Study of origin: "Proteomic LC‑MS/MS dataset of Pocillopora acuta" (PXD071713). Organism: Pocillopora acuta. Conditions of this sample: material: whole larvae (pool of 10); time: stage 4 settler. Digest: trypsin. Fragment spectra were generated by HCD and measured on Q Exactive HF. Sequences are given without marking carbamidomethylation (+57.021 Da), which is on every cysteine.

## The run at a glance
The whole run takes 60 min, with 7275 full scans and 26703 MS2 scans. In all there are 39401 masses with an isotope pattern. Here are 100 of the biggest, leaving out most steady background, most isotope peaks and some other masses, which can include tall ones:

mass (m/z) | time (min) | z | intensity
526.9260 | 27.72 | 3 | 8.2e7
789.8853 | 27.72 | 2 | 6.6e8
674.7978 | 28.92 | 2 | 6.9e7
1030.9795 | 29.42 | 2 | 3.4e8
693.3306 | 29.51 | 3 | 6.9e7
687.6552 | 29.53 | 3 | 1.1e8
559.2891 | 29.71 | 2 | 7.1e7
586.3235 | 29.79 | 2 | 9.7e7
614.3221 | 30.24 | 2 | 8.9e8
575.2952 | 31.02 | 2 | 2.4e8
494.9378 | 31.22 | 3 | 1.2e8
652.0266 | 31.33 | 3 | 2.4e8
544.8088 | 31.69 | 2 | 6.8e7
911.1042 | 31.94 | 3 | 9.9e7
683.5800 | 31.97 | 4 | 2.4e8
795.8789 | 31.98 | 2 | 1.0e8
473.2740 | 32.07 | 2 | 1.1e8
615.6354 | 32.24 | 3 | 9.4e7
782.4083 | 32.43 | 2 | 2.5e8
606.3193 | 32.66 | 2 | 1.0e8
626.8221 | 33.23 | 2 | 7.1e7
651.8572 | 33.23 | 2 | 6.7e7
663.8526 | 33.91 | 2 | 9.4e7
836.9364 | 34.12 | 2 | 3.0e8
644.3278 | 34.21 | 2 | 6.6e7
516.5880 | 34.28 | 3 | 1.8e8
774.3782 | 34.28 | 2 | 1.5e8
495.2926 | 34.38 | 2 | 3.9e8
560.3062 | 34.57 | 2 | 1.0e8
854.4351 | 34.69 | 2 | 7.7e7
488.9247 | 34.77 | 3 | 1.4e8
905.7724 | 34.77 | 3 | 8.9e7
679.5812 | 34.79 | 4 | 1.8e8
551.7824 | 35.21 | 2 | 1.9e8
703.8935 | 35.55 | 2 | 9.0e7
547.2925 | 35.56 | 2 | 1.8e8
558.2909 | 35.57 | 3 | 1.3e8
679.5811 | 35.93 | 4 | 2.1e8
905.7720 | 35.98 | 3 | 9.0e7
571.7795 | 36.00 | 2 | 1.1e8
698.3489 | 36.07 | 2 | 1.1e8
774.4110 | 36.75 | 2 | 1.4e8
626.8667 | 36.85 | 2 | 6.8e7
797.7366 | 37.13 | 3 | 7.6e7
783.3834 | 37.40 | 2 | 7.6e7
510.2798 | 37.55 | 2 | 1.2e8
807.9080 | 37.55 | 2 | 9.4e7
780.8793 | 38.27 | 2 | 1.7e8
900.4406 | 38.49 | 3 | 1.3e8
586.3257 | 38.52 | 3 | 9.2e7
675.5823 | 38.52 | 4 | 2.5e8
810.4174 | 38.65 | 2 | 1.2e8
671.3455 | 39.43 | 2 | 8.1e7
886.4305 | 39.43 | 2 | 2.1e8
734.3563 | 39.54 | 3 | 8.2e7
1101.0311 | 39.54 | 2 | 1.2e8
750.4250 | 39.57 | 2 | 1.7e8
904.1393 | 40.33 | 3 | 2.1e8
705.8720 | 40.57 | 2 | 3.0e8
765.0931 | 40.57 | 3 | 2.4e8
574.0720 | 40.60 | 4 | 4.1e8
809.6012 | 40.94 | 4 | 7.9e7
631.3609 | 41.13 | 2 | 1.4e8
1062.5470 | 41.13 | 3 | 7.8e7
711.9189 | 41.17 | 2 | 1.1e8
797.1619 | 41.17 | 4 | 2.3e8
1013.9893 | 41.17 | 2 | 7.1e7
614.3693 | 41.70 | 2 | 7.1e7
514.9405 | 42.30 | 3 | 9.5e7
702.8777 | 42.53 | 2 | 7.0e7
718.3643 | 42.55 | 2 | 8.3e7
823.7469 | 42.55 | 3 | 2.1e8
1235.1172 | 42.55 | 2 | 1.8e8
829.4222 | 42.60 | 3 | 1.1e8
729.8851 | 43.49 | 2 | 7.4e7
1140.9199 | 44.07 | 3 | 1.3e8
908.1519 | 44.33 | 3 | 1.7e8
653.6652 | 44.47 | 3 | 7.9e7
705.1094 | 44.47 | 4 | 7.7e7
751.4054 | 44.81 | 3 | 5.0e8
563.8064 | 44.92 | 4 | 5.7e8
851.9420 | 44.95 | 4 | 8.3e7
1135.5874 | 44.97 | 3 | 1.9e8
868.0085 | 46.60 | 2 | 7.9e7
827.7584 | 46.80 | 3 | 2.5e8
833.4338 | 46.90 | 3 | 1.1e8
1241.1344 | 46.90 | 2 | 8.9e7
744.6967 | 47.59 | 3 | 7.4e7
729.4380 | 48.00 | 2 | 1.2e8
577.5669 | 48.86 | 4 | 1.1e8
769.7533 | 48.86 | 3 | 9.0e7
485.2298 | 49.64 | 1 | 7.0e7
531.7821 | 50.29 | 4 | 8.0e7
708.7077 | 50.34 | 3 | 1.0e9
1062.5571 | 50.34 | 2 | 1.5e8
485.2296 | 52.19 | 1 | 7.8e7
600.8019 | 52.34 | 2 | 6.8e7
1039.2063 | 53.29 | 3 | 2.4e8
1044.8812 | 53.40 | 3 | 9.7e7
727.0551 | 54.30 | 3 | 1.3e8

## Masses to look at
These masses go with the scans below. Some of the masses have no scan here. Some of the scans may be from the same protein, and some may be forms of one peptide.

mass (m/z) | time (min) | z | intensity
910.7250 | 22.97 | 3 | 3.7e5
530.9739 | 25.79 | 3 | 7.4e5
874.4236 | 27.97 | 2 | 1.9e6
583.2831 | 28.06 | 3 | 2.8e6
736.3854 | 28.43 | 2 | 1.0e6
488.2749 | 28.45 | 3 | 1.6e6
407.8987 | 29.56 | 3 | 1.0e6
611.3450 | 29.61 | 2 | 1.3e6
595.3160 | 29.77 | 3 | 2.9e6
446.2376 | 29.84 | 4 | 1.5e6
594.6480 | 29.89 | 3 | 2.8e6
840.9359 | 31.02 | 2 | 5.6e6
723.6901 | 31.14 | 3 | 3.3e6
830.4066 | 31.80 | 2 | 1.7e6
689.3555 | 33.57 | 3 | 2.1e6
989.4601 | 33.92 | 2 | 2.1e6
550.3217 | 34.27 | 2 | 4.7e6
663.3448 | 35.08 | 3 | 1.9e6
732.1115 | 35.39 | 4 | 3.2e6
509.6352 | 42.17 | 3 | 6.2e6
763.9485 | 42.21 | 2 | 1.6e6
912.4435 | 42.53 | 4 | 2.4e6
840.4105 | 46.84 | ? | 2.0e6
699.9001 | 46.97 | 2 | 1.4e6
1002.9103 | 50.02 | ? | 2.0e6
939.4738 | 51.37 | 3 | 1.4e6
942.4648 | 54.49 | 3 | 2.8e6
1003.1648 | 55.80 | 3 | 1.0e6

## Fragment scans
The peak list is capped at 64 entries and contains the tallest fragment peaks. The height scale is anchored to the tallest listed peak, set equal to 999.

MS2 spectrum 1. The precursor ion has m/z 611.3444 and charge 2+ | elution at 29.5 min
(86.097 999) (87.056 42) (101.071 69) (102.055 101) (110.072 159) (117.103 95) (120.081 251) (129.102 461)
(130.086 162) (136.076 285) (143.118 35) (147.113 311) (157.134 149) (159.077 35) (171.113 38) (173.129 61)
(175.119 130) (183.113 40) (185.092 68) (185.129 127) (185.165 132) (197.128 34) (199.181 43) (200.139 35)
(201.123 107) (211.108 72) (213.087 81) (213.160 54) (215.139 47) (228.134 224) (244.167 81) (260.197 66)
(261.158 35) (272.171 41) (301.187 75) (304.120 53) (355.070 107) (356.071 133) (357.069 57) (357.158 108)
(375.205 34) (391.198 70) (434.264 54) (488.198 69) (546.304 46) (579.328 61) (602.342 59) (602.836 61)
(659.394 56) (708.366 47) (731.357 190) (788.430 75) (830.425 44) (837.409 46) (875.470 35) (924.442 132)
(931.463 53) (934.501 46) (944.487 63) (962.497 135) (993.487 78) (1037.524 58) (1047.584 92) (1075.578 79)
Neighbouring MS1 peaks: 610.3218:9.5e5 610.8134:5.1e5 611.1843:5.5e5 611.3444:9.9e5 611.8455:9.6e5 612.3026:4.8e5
Suggested sequence: RIEFLESSLK - almost certain, 99%
Ion assignments:
147.11: y1
260.20: y2
434.26: y4
546.30: b4
659.39: b5
788.43: b6
875.47: b7
962.50: b8
1075.58: b9
129.10: y1-H2O
130.09: y1-NH3
944.49: b8-H2O
934.50: a8
1047.58: a9
602.34: parent-H2O²⁺
602.84: parent-NH3²⁺
86.10: L/I immonium
102.06: E immonium
120.08: F immonium
Further peaks fit a co-eluting peptide: VQYVPCVMPK, charge 2, m/z 610.81; its peaks: b2 228.13, y2 244.17, y3 375.21, b3 391.20, y6 731.36, y7 830.43, y8 993.49

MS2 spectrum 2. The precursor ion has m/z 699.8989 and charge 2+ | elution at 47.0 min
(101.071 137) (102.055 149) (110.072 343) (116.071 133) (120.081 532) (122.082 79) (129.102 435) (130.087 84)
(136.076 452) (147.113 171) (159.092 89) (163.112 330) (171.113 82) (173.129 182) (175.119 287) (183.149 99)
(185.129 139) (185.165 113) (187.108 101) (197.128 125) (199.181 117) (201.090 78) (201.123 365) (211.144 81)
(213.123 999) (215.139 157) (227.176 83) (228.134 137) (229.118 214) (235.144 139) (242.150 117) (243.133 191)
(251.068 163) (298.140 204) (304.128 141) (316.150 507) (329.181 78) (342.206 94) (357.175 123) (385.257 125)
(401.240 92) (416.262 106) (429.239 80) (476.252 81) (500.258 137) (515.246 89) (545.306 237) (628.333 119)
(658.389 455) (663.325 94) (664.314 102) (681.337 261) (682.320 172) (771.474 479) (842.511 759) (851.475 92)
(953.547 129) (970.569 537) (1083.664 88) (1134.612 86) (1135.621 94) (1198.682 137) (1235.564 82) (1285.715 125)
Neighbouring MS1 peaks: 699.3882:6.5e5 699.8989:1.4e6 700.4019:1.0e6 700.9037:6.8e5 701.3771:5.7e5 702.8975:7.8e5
Suggested sequence: ISDLQAIIEQLR - almost certain, 99%
Ion assignments:
175.12: y1
416.26: y3
545.31: y4
658.39: y5
771.47: y6
842.51: y7
970.57: y8
1198.68: y10
1285.72: y11
201.12: b2
316.15: b3
429.24: b4
628.33: b6
953.55: y8-NH3
298.14: b3-H2O
173.13: a2
401.24: a4
357.18: int. DLQ
101.07: Q immonium
102.06: E immonium

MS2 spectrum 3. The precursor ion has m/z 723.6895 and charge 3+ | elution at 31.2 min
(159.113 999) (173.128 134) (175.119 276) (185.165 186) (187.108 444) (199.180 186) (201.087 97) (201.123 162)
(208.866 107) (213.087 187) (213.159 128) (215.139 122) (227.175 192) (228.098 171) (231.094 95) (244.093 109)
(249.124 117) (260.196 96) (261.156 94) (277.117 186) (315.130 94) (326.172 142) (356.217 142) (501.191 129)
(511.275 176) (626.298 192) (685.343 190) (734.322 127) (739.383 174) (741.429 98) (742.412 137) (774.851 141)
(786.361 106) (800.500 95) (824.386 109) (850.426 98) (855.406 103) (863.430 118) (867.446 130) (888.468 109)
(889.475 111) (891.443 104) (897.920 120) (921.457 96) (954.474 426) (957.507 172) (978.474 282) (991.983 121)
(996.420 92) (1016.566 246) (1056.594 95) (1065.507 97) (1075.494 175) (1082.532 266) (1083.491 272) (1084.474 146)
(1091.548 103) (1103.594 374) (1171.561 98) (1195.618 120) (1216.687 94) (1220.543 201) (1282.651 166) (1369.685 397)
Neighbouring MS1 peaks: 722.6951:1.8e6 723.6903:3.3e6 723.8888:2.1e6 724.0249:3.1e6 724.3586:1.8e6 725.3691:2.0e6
Suggested sequence: SVADANEISSLQSQLDQAHR - almost certain, 99%
Ion assignments:
175.12: y1
511.28: y4
626.30: y5
739.38: y6
867.45: y7
954.47: y8
1082.53: y9
1195.62: y10
1282.65: y11
1369.69: y12
685.34: y12²⁺
863.43: y15²⁺
991.98: y18²⁺
187.11: b2
850.43: y7-NH3
1065.51: y9-NH3
159.11: a2
315.13: int. ANE

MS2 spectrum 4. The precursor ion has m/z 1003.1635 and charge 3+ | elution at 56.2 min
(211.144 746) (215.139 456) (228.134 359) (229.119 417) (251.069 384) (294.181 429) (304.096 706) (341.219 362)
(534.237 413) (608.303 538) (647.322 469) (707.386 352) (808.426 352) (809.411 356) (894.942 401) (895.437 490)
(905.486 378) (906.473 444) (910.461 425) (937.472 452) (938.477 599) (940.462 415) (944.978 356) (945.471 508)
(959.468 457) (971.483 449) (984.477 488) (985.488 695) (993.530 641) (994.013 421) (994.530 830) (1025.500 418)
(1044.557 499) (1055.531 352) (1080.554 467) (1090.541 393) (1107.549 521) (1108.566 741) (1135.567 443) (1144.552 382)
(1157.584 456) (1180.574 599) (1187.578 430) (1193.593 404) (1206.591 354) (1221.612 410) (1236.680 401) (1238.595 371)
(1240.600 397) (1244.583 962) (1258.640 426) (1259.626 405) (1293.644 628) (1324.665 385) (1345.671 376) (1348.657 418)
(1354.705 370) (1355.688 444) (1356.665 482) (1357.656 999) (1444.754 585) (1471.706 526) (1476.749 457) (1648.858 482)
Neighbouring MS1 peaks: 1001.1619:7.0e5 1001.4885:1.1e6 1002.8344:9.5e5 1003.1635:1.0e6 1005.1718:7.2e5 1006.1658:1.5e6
Suggested sequence: DLQARPMELYMCSVLKRQGYGEGFR selected as M+3 - about even, 55%; other - about even, 45%
Ion assignments:
1324.67: y22²⁺
229.12: b2
1348.66: b11
1180.57: y10-NH3
1293.64: y11-NH3
895.44: b15-H2O²⁺
959.47: b16-H2O²⁺
1240.60: b21-NH3²⁺

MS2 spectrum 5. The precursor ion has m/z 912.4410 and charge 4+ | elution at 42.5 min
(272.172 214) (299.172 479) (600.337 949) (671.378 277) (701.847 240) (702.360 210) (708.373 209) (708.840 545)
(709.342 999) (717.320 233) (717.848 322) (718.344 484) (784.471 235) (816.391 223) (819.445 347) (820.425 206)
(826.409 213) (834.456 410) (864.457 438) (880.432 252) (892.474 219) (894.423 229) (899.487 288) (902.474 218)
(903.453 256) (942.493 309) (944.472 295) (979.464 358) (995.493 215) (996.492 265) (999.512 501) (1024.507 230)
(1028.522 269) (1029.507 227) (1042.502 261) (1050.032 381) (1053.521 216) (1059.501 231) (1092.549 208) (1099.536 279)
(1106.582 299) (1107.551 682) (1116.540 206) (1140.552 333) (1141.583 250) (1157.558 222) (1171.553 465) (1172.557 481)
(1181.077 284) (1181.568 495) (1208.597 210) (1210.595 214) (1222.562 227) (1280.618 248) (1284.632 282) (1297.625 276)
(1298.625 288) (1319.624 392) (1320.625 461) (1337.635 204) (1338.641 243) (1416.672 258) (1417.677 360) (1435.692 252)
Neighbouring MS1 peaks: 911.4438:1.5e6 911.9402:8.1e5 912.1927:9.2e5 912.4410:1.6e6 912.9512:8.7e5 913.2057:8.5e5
Suggested sequence: INALEKEEDELM[Oxidation]DTNTDLREQLEDLAPQVEK selected as M+2 - highly likely, 90%
Ion assignments:
600.34: y5
671.38: y6
899.49: y8
1028.52: y9
834.46: y14²⁺
942.49: y16²⁺
999.51: y17²⁺
1050.03: y18²⁺
1107.55: y19²⁺
1181.08: y20²⁺
299.17: b3
1042.50: b9
1171.55: b10
1284.63: b11
1172.56: y20-NH3²⁺
1024.51: b9-H2O

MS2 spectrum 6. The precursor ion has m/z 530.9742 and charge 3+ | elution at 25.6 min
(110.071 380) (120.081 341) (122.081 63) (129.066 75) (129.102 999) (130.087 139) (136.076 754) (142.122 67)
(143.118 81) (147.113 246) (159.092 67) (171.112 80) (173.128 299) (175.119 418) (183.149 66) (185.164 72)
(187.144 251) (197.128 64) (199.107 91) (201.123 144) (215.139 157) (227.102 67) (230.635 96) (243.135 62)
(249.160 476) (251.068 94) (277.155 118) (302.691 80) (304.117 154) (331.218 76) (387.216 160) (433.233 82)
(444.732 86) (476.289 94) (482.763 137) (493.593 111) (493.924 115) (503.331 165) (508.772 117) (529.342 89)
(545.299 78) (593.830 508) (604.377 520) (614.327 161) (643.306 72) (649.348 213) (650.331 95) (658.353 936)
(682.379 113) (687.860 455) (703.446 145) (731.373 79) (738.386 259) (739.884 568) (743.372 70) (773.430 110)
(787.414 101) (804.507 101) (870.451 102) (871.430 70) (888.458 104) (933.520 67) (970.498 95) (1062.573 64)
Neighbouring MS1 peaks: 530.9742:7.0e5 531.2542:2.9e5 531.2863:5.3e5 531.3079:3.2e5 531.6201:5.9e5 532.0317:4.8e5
Suggested sequence: KVSTLEETVTSLRK - almost certain, 99%
Ion assignments:
147.11: y1
503.33: y4
604.38: y5
302.69: y5²⁺
703.45: y6
804.51: y7
933.52: y8
1062.57: y9
682.38: y12²⁺
529.34: b5
787.41: b7
888.46: b8
444.73: b8²⁺
129.10: y1-H2O
130.09: y1-NH3
870.45: b8-H2O
871.43: b8-NH3
970.50: b9-NH3

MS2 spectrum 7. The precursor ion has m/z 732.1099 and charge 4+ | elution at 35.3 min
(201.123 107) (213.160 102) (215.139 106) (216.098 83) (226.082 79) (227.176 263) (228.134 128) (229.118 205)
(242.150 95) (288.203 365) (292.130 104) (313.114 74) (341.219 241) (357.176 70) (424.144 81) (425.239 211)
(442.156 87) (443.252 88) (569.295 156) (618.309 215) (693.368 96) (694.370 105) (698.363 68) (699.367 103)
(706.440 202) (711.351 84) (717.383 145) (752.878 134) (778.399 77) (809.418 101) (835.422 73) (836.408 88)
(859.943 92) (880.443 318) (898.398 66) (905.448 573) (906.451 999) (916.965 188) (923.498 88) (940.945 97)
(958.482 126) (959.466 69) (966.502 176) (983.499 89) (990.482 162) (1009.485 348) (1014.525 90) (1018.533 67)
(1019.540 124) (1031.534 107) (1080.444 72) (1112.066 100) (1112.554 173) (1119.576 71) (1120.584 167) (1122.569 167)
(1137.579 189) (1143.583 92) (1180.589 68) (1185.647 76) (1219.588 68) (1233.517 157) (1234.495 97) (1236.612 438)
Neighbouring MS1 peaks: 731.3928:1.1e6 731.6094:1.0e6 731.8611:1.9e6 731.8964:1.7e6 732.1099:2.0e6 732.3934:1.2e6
Suggested sequence: ENSELQYQVNTLTEDKEELEKDIR selected as M+2 - more likely than not, 80%; ENSELQYQ[Deamidated]VNTLTEDKEELEKDIR selected as M+1 - less likely, 5%; other - less likely, 15%
A deamidated peptide is hard to tell from a heavier isotope of the unmodified one.
Ion assignments under the best match:
288.20: y2
1031.53: y8
752.88: y12²⁺
809.42: y13²⁺
859.94: y14²⁺
916.97: y15²⁺
966.50: y16²⁺
1112.07: y18²⁺
226.08: b2-H2O
313.11: b3-H2O
442.16: b4-H2O
216.10: a2

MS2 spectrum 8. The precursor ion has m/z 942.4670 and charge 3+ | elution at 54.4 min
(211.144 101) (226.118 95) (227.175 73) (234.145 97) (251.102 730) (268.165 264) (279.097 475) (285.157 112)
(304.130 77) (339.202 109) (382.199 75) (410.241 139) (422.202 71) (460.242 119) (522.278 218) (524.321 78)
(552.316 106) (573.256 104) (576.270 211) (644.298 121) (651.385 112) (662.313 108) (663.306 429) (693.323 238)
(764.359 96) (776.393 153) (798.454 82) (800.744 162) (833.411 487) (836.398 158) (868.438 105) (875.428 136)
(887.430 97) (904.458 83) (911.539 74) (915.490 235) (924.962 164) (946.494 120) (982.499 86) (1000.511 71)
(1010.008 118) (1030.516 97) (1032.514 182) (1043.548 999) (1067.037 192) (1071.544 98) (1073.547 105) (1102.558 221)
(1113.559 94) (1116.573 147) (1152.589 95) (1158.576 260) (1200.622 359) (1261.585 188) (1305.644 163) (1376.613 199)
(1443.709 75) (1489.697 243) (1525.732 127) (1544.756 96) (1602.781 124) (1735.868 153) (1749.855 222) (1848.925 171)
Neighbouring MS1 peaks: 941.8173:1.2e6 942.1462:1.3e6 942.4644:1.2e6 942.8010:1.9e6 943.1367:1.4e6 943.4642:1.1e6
Suggested sequence: DYFPAVNGIVFIIDCADGERLPESK - almost certain, 99%
Ion assignments:
234.15: y2
460.24: y4
915.49: y8
1030.52: y9
1261.59: y11
1376.61: y12
1489.70: y13
1602.78: y14
1749.86: y15
875.43: y15²⁺
1848.93: y16
924.96: y16²⁺
1010.01: y18²⁺
1067.04: y19²⁺
1116.57: y20²⁺
1200.62: y22²⁺
800.74: y22³⁺
279.10: b2
693.32: b6
251.10: a2
268.17: int. PAV
285.16: int. AVN
552.32: int. PAVNGI

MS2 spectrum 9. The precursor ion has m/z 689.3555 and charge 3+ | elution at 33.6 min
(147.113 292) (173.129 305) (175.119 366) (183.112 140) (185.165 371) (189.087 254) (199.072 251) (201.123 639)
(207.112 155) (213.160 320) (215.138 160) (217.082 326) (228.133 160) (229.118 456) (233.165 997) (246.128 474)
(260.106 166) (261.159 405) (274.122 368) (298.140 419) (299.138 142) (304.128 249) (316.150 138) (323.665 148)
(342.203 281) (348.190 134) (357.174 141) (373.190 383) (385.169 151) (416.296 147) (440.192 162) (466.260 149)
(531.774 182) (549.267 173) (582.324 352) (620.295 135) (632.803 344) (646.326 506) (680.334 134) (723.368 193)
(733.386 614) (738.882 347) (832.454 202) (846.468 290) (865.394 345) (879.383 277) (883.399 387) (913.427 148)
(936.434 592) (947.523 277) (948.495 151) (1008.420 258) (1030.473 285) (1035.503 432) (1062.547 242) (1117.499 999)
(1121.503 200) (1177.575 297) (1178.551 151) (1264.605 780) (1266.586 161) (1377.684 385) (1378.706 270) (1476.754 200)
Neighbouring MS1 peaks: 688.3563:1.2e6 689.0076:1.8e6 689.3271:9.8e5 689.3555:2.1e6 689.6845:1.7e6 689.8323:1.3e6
Suggested sequence: KINELYAILESGDKDSDR - highly likely, 90%
Ion assignments:
175.12: y1
620.30: y5
879.38: y8
440.19: y8²⁺
1008.42: y9
1121.50: y10
832.45: b7

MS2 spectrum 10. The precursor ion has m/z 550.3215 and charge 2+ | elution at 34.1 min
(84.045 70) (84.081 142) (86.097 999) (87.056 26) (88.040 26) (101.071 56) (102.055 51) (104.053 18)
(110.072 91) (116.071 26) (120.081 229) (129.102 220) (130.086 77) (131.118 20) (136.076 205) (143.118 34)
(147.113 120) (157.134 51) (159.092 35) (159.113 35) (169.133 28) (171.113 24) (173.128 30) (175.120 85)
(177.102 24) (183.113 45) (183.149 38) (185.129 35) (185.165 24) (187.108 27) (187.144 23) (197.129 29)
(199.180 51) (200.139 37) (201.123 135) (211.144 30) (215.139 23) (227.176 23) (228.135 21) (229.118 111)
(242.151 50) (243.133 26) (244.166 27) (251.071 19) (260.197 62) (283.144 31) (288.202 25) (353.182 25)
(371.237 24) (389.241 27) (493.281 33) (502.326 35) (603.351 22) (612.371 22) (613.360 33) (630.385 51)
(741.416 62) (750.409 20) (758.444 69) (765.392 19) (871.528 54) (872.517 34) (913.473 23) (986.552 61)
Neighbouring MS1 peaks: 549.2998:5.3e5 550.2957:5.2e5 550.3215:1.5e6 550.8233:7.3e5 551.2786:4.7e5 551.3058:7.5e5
Suggested sequence: LDIQQLELK - almost certain, 99%
Ion assignments:
147.11: y1
260.20: y2
389.24: y3
502.33: y4
630.39: y5
758.44: y6
871.53: y7
986.55: y8
229.12: b2
129.10: y1-H2O
130.09: y1-NH3
612.37: y5-H2O
613.36: y5-NH3
741.42: y6-NH3
201.12: a2
215.14: int. LE-CO
242.15: int. IQ
243.13: int. LE
84.05: E-H2O immonium
84.08: K-NH3 immonium
86.10: L/I immonium
88.04: D immonium
101.07: Q immonium
102.06: E immonium

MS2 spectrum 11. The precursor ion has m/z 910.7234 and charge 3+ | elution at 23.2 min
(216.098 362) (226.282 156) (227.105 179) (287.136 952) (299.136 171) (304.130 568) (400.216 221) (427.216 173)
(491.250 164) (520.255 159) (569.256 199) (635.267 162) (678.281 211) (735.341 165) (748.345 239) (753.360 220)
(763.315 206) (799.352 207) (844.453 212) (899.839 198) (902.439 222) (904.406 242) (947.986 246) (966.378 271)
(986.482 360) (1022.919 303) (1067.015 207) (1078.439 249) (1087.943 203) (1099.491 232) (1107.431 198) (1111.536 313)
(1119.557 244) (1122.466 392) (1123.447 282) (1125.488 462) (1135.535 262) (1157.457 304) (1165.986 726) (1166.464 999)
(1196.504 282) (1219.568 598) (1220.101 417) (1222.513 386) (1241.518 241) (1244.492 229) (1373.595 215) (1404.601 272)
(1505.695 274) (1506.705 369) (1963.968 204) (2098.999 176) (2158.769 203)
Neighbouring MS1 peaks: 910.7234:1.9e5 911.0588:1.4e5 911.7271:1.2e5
Suggested sequence: TGQLSAELDQAEDQHDEDEQTNEK - highly likely, 90%
Ion assignments:
491.25: y4
748.35: y6
1107.43: y9
1244.49: y10
1122.47: y19²⁺
1165.99: y20²⁺
1222.51: y21²⁺
287.14: b3
400.22: b4
678.28: y11-NH3²⁺
899.84: y15-NH3²⁺
1078.44: y18-NH3²⁺
1157.46: y20-NH3²⁺

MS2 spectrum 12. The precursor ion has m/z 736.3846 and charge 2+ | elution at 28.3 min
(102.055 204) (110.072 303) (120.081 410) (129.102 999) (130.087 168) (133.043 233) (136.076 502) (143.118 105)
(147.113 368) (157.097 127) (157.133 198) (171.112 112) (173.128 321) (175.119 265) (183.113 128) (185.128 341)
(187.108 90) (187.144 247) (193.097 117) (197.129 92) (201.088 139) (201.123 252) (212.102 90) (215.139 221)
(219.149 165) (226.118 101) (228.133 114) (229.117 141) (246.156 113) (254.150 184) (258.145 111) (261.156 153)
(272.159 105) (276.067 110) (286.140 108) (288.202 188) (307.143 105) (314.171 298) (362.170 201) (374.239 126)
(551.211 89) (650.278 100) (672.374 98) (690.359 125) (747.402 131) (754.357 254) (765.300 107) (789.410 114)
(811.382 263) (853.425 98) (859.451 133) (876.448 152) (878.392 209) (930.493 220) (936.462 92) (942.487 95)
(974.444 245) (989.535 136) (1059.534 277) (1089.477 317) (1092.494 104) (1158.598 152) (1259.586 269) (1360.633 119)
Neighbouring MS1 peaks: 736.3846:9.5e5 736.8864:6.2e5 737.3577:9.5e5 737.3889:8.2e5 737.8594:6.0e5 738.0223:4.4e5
Suggested sequence: IAEVEAEQDILNK - almost certain, 99%
Ion assignments:
147.11: y1
261.16: y2
374.24: y3
859.45: y7
930.49: y8
1059.53: y9
1158.60: y10
185.13: b2
314.17: b3
129.10: y1-H2O
130.09: y1-NH3
157.13: a2
102.06: E immonium
Further peaks fit a co-eluting peptide: ITGLDYGSEYEVK, charge 2, m/z 737.36; its peaks: b2 215.14, b3 272.16, y6 754.36, y7 811.38, y8 974.44, y9 1089.48, y11 1259.59, y12 1360.63

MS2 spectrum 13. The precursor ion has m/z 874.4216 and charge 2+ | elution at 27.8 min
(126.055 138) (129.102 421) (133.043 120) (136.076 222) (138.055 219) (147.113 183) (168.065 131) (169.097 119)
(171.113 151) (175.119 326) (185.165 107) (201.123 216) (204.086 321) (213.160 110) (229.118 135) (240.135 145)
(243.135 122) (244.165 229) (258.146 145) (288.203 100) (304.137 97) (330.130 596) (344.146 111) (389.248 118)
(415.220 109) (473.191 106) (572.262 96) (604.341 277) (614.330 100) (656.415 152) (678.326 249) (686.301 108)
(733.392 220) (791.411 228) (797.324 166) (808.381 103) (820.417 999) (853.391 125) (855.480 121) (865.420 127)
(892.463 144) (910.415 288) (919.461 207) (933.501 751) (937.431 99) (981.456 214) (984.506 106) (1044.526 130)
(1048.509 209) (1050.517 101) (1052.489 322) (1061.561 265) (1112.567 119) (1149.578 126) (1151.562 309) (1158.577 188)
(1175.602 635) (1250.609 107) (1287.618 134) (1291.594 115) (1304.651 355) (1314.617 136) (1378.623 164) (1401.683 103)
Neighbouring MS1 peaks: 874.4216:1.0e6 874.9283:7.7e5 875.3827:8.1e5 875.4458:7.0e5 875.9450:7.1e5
Suggested sequence: VDDLENQLSESQTIR selected as M+1 - highly likely, 90%
Ion assignments:
175.12: y1
288.20: y2
389.25: y3
604.34: y5
733.39: y6
820.42: y7
933.50: y8
1061.56: y9
1175.60: y10
1304.65: y11
330.13: b3
572.26: b5
686.30: b6
1044.53: y9-NH3
1158.58: y10-NH3
1287.62: y11-NH3
910.42: b8-NH3
865.42: parent-NH3²⁺
201.12: int. LS
229.12: int. DL
243.14: int. LE
344.15: int. DDL
473.19: int. DDLE

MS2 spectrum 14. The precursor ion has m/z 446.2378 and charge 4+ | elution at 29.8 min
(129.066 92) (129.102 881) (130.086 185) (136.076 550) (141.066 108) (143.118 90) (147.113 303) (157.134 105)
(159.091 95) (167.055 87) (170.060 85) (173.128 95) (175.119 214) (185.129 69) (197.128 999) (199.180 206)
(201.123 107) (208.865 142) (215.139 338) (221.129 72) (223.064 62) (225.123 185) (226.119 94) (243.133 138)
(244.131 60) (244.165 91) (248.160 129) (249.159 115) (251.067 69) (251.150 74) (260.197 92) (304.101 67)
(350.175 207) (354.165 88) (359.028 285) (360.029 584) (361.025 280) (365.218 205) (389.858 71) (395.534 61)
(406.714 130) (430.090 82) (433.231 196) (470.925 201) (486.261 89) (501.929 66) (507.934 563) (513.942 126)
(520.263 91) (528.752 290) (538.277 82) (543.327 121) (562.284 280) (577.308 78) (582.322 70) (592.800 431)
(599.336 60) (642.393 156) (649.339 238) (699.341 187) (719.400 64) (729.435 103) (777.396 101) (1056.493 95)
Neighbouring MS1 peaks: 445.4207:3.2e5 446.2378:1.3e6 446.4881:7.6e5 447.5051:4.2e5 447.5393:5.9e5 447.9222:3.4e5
Suggested sequence: ELELLKDELHDAQTK - almost certain, 99%
Ion assignments:
147.11: y1
248.16: y2
562.28: y5
699.34: y6
350.18: y6²⁺
406.71: y7²⁺
1056.49: y9
528.75: y9²⁺
592.80: y10²⁺
395.53: y10³⁺
649.34: y11²⁺
433.23: y11³⁺
470.93: y12³⁺
513.94: y13³⁺
243.13: b2
129.10: y1-H2O
130.09: y1-NH3
225.12: b2-H2O
354.17: b3-H2O
215.14: a2

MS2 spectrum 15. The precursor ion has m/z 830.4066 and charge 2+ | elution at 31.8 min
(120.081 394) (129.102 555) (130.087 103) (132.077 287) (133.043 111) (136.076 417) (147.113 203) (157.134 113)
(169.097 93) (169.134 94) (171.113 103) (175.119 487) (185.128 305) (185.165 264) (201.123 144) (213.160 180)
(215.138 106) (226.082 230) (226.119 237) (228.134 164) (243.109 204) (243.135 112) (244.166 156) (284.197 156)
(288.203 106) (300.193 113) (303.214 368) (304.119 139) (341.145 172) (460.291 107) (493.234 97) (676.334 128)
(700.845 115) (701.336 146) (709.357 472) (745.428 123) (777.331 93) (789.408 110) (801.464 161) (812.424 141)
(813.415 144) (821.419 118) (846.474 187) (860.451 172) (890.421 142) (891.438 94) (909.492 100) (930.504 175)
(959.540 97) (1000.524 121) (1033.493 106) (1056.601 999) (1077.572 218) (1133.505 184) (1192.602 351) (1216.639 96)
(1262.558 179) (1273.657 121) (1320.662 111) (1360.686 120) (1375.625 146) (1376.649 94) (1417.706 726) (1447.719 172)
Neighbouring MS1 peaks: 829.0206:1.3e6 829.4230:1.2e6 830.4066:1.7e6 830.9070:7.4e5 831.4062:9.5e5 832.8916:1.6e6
Suggested sequence: NQPQDFENNLTALR - almost certain, 99%
Ion assignments:
175.12: y1
288.20: y2
460.29: y4
801.46: y7
930.50: y8
1077.57: y9
1192.60: y10
1320.66: y11
1417.71: y12
709.36: y12²⁺
243.11: b2
700.85: y12-NH3²⁺
226.08: b2-NH3
341.15: int. PQD
120.08: F immonium

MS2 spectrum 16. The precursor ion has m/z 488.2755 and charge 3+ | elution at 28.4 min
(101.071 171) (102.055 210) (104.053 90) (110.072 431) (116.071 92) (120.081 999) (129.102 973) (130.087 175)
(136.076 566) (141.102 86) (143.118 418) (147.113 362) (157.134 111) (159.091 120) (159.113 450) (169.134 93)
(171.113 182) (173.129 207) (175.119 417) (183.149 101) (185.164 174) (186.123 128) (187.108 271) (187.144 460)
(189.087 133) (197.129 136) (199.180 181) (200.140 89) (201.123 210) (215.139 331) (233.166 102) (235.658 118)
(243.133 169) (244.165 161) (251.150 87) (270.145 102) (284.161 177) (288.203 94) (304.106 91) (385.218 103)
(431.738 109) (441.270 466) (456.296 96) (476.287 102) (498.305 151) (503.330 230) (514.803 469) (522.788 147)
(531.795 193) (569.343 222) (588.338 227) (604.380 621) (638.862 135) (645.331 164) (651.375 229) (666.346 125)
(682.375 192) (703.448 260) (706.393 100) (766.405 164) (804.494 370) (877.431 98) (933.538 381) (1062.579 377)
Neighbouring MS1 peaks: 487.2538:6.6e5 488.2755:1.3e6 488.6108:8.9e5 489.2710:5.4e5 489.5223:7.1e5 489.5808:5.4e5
Relative to scan 6, the neutral mass is about 128.10 Da lighter. Recurring here: scan 6's y1, y4, y5, y6, y7, y8, y9 and y12²⁺.
Suggested sequence: VSTLEETVTSLRK - almost certain, 99%
Ion assignments:
147.11: y1
503.33: y4
604.38: y5
703.45: y6
804.49: y7
933.54: y8
1062.58: y9
531.80: y9²⁺
588.34: y10²⁺
638.86: y11²⁺
682.38: y12²⁺
187.11: b2
129.10: y1-H2O
130.09: y1-NH3
200.14: y3-NH3²⁺
522.79: y9-H2O²⁺
270.15: b3-H2O
159.11: a2
102.06: E immonium

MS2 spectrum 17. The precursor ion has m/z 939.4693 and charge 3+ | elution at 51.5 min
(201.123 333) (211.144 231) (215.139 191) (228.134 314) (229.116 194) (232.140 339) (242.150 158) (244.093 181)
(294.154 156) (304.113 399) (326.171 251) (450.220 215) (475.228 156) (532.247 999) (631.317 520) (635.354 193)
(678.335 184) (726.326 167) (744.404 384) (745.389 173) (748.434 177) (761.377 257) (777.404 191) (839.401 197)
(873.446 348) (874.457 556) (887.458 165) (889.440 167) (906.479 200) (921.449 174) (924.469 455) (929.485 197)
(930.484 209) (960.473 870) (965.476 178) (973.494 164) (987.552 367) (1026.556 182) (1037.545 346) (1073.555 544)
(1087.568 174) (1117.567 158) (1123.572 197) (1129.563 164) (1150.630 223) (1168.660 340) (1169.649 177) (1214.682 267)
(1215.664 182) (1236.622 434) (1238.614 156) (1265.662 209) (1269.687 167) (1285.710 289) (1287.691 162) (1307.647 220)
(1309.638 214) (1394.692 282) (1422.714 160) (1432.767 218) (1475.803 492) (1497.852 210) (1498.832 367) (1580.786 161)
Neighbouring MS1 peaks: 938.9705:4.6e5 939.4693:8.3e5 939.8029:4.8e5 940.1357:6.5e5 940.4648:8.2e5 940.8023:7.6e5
Suggested sequence: GHVILDLGCGTGELSAYLSELVGQDGR - almost certain, 99%
Ion assignments:
232.14: y2
475.23: y4
532.25: y5
631.32: y6
744.40: y7
873.45: y8
960.47: y9
1073.56: y10
1236.62: y11
1307.65: y12
1394.69: y13
294.15: b3
635.35: b6
748.43: b7
965.48: b9
1123.57: b11
1309.64: b13
1422.71: b14
1580.79: b16
229.12: y4-H2O²⁺
745.39: y14-H2O²⁺
889.44: y17-NH3²⁺
201.12: int. LS
244.09: int. QD

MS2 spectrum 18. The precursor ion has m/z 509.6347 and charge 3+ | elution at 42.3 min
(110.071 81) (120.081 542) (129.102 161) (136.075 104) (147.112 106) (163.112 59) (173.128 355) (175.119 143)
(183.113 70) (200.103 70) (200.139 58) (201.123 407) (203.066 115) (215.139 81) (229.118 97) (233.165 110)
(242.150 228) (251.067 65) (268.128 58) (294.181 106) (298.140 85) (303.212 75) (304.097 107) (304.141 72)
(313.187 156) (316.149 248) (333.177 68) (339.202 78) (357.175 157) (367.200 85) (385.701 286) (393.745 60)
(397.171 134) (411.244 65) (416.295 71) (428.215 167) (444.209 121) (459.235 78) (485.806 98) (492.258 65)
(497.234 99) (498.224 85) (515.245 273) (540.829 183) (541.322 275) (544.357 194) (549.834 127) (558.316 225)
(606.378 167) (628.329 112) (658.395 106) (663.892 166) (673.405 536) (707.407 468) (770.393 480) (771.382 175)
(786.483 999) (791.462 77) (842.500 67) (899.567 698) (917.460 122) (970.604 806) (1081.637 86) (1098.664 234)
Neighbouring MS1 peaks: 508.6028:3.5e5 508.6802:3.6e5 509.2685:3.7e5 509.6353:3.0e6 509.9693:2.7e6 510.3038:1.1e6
Relative to scan 2, this peptide measures about 128.10 Da heavier. Shared peaks include scan 2's b2, b3 and b6. Shifted by that mass: scan 2's y1 to 303.21 (y2 here), y3 to 544.36 (y4 here), y4 to 673.41 (y5 here), y5 to 786.48 (y6 here), y6 to 899.57 (y7 here).
Suggested sequence: ISDLQAIIEQLRK - almost certain, 99%
Ion assignments:
147.11: y1
303.21: y2
416.30: y3
544.36: y4
673.41: y5
786.48: y6
393.75: y6²⁺
899.57: y7
970.60: y8
485.81: y8²⁺
1098.66: y9
549.83: y9²⁺
606.38: y10²⁺
663.89: y11²⁺
707.41: y12²⁺
201.12: b2
316.15: b3
628.33: b6
129.10: y1-H2O
200.14: y3-NH3²⁺
1081.64: y9-NH3
540.83: y9-H2O²⁺
541.32: y9-NH3²⁺
183.11: b2-H2O
298.14: b3-H2O
173.13: a2
200.10: int. QA
203.07: int. SD
229.12: int. DL
242.15: int. LQ
313.19: int. LQA
357.18: int. DLQ
428.22: int. DLQA
444.21: int. SDLQ

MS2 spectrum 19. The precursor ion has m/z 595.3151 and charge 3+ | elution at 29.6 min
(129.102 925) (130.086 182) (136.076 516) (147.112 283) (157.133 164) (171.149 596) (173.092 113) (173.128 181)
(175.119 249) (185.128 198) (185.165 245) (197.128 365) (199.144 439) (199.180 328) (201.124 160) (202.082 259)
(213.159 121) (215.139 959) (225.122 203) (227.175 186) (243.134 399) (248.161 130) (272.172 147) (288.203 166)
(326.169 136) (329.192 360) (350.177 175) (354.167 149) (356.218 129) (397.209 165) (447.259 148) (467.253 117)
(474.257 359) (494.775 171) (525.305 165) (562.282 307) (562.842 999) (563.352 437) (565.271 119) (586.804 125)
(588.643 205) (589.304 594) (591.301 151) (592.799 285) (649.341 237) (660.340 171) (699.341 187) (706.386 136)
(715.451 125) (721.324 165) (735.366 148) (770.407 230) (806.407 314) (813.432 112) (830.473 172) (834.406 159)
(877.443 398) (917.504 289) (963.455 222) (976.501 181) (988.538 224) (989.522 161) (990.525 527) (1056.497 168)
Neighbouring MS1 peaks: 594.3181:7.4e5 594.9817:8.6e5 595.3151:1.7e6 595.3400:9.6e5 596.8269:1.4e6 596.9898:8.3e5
Suggested sequence: ELELLKDELHDAQTK selected as M+2 - almost certain, 99%
Ion assignments:
147.11: y1
248.16: y2
447.26: y4
562.28: y5
699.34: y6
350.18: y6²⁺
1056.50: y9
592.80: y10²⁺
649.34: y11²⁺
770.41: y13²⁺
243.13: b2
129.10: y1-H2O
130.09: y1-NH3
225.12: b2-H2O
354.17: b3-H2O
467.25: b4-H2O
215.14: a2
588.64: parent-H2O³⁺
356.22: int. LEL

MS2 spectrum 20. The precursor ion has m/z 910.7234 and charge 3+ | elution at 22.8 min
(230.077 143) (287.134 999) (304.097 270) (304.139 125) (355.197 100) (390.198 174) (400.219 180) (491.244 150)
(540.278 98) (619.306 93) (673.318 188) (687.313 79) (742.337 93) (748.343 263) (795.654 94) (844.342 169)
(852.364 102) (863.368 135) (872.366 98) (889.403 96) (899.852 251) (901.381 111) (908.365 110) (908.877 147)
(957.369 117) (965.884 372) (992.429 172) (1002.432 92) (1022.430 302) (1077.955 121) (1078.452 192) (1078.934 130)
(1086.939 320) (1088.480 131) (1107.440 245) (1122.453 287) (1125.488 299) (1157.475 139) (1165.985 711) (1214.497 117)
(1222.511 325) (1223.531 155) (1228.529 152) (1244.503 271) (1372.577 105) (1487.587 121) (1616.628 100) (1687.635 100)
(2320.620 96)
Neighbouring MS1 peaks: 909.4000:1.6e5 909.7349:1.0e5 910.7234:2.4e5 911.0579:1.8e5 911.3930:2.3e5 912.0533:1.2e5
Same precursor as scan 11 and at about the same time. Recurring here: that scan's b4, y4, y6, y9, y10, y19²⁺, y20²⁺ and y21²⁺.
Suggested sequence: TGQLSAELDQAEDQHDEDEQTNEK - almost certain, 99%
Ion assignments:
390.20: y3
491.24: y4
619.31: y5
748.34: y6
863.37: y7
992.43: y8
1107.44: y9
1244.50: y10
1372.58: y11
1487.59: y12
1616.63: y13
1687.64: y14
844.34: y14²⁺
908.37: y15²⁺
965.88: y16²⁺
1022.43: y17²⁺
1086.94: y18²⁺
1122.45: y19²⁺
1165.99: y20²⁺
1222.51: y21²⁺
287.13: b3
400.22: b4
899.85: y15-NH3²⁺
957.37: y16-NH3²⁺
1077.96: y18-H2O²⁺
1157.48: y20-NH3²⁺
540.28: b6-H2O
1078.45: y18-H2O²⁺ iso1

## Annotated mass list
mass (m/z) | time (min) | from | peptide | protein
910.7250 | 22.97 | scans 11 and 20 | TGQLSAELDQAEDQHDEDEQTNEK | Uncharacterized protein (A0A3M6T680)
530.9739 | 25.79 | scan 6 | KVSTLEETVTSLRK | Uncharacterized protein (A0A3M6T680)
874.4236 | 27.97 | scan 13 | VDDLENQLSESQTIR selected as M+1 | Uncharacterized protein (A0A3M6T680)
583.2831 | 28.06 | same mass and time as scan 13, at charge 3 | VDDLENQLSESQTIR selected as M+1 | Uncharacterized protein (A0A3M6T680)
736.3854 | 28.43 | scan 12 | IAEVEAEQDILNK | Uncharacterized protein (A0A3M6T680)
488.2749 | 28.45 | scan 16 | VSTLEETVTSLRK | Uncharacterized protein (A0A3M6T680)
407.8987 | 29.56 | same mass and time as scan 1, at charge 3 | RIEFLESSLK | Uncharacterized protein (A0A3M6T680)
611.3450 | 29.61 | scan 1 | RIEFLESSLK | Uncharacterized protein (A0A3M6T680)
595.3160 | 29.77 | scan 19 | ELELLKDELHDAQTK selected as M+2 | Uncharacterized protein (A0A3M6T680)
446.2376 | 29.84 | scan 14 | ELELLKDELHDAQTK | Uncharacterized protein (A0A3M6T680)
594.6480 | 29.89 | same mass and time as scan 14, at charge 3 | ELELLKDELHDAQTK | Uncharacterized protein (A0A3M6T680)
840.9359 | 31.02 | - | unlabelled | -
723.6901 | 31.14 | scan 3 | SVADANEISSLQSQLDQAHR | Uncharacterized protein (A0A3M6T680)
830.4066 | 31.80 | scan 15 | NQPQDFENNLTALR | Uncharacterized protein (A0A3M6T680)
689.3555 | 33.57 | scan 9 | KINELYAILESGDKDSDR | Uncharacterized protein (A0A3M6T680)
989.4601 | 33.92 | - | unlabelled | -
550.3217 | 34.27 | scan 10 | LDIQQLELK | Uncharacterized protein (A0A3M6T680)
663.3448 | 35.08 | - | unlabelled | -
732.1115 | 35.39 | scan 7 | ENSELQYQVNTLTEDKEELEKDIR selected as M+2 (uncertain) | Uncharacterized protein (A0A3M6T680)
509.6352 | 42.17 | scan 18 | ISDLQAIIEQLRK | Uncharacterized protein (A0A3M6T680)
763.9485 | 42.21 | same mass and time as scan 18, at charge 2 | ISDLQAIIEQLRK | Uncharacterized protein (A0A3M6T680)
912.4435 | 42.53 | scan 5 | INALEKEEDELM[Oxidation]DTNTDLREQLEDLAPQVEK selected as M+2 | Uncharacterized protein (A0A3M6T680)
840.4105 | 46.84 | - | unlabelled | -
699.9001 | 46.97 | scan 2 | ISDLQAIIEQLR | Uncharacterized protein (A0A3M6T680)
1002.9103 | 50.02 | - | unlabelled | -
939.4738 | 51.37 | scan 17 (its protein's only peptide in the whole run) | GHVILDLGCGTGELSAYLSELVGQDGR | Methyltransferase type 11 domain-containing protein (A0A3M6U3J5) (rests on one peptide)
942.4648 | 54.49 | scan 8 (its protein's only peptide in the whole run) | DYFPAVNGIVFIIDCADGERLPESK | small monomeric GTPase (A0A3M6ULV6) (rests on one peptide)
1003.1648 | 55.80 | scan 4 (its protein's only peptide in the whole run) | DLQARPMELYMCSVLKRQGYGEGFR selected as M+3 (uncertain) | small monomeric GTPase (A0A3M6ULV6), if the peptide is right (rests on one peptide)

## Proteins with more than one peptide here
- Scans 1, 2, 3, 5, 6, 7, 9, 10, 11, 12, 13, 14, 15, 16, 18, 19 and 20: 15 peptides of Uncharacterized protein (pdam_00001020, A0A3M6T680, Pocillopora damicornis). These scans cover residues 181-204, 679-692, 751-781, 988-1001, 1153-1172, 1222-1231, 1287-1301, 1490-1504, 1546-1563, 1687-1699, 2126-2149, 2174-2182 and 2629-2641 of its 2857 residues.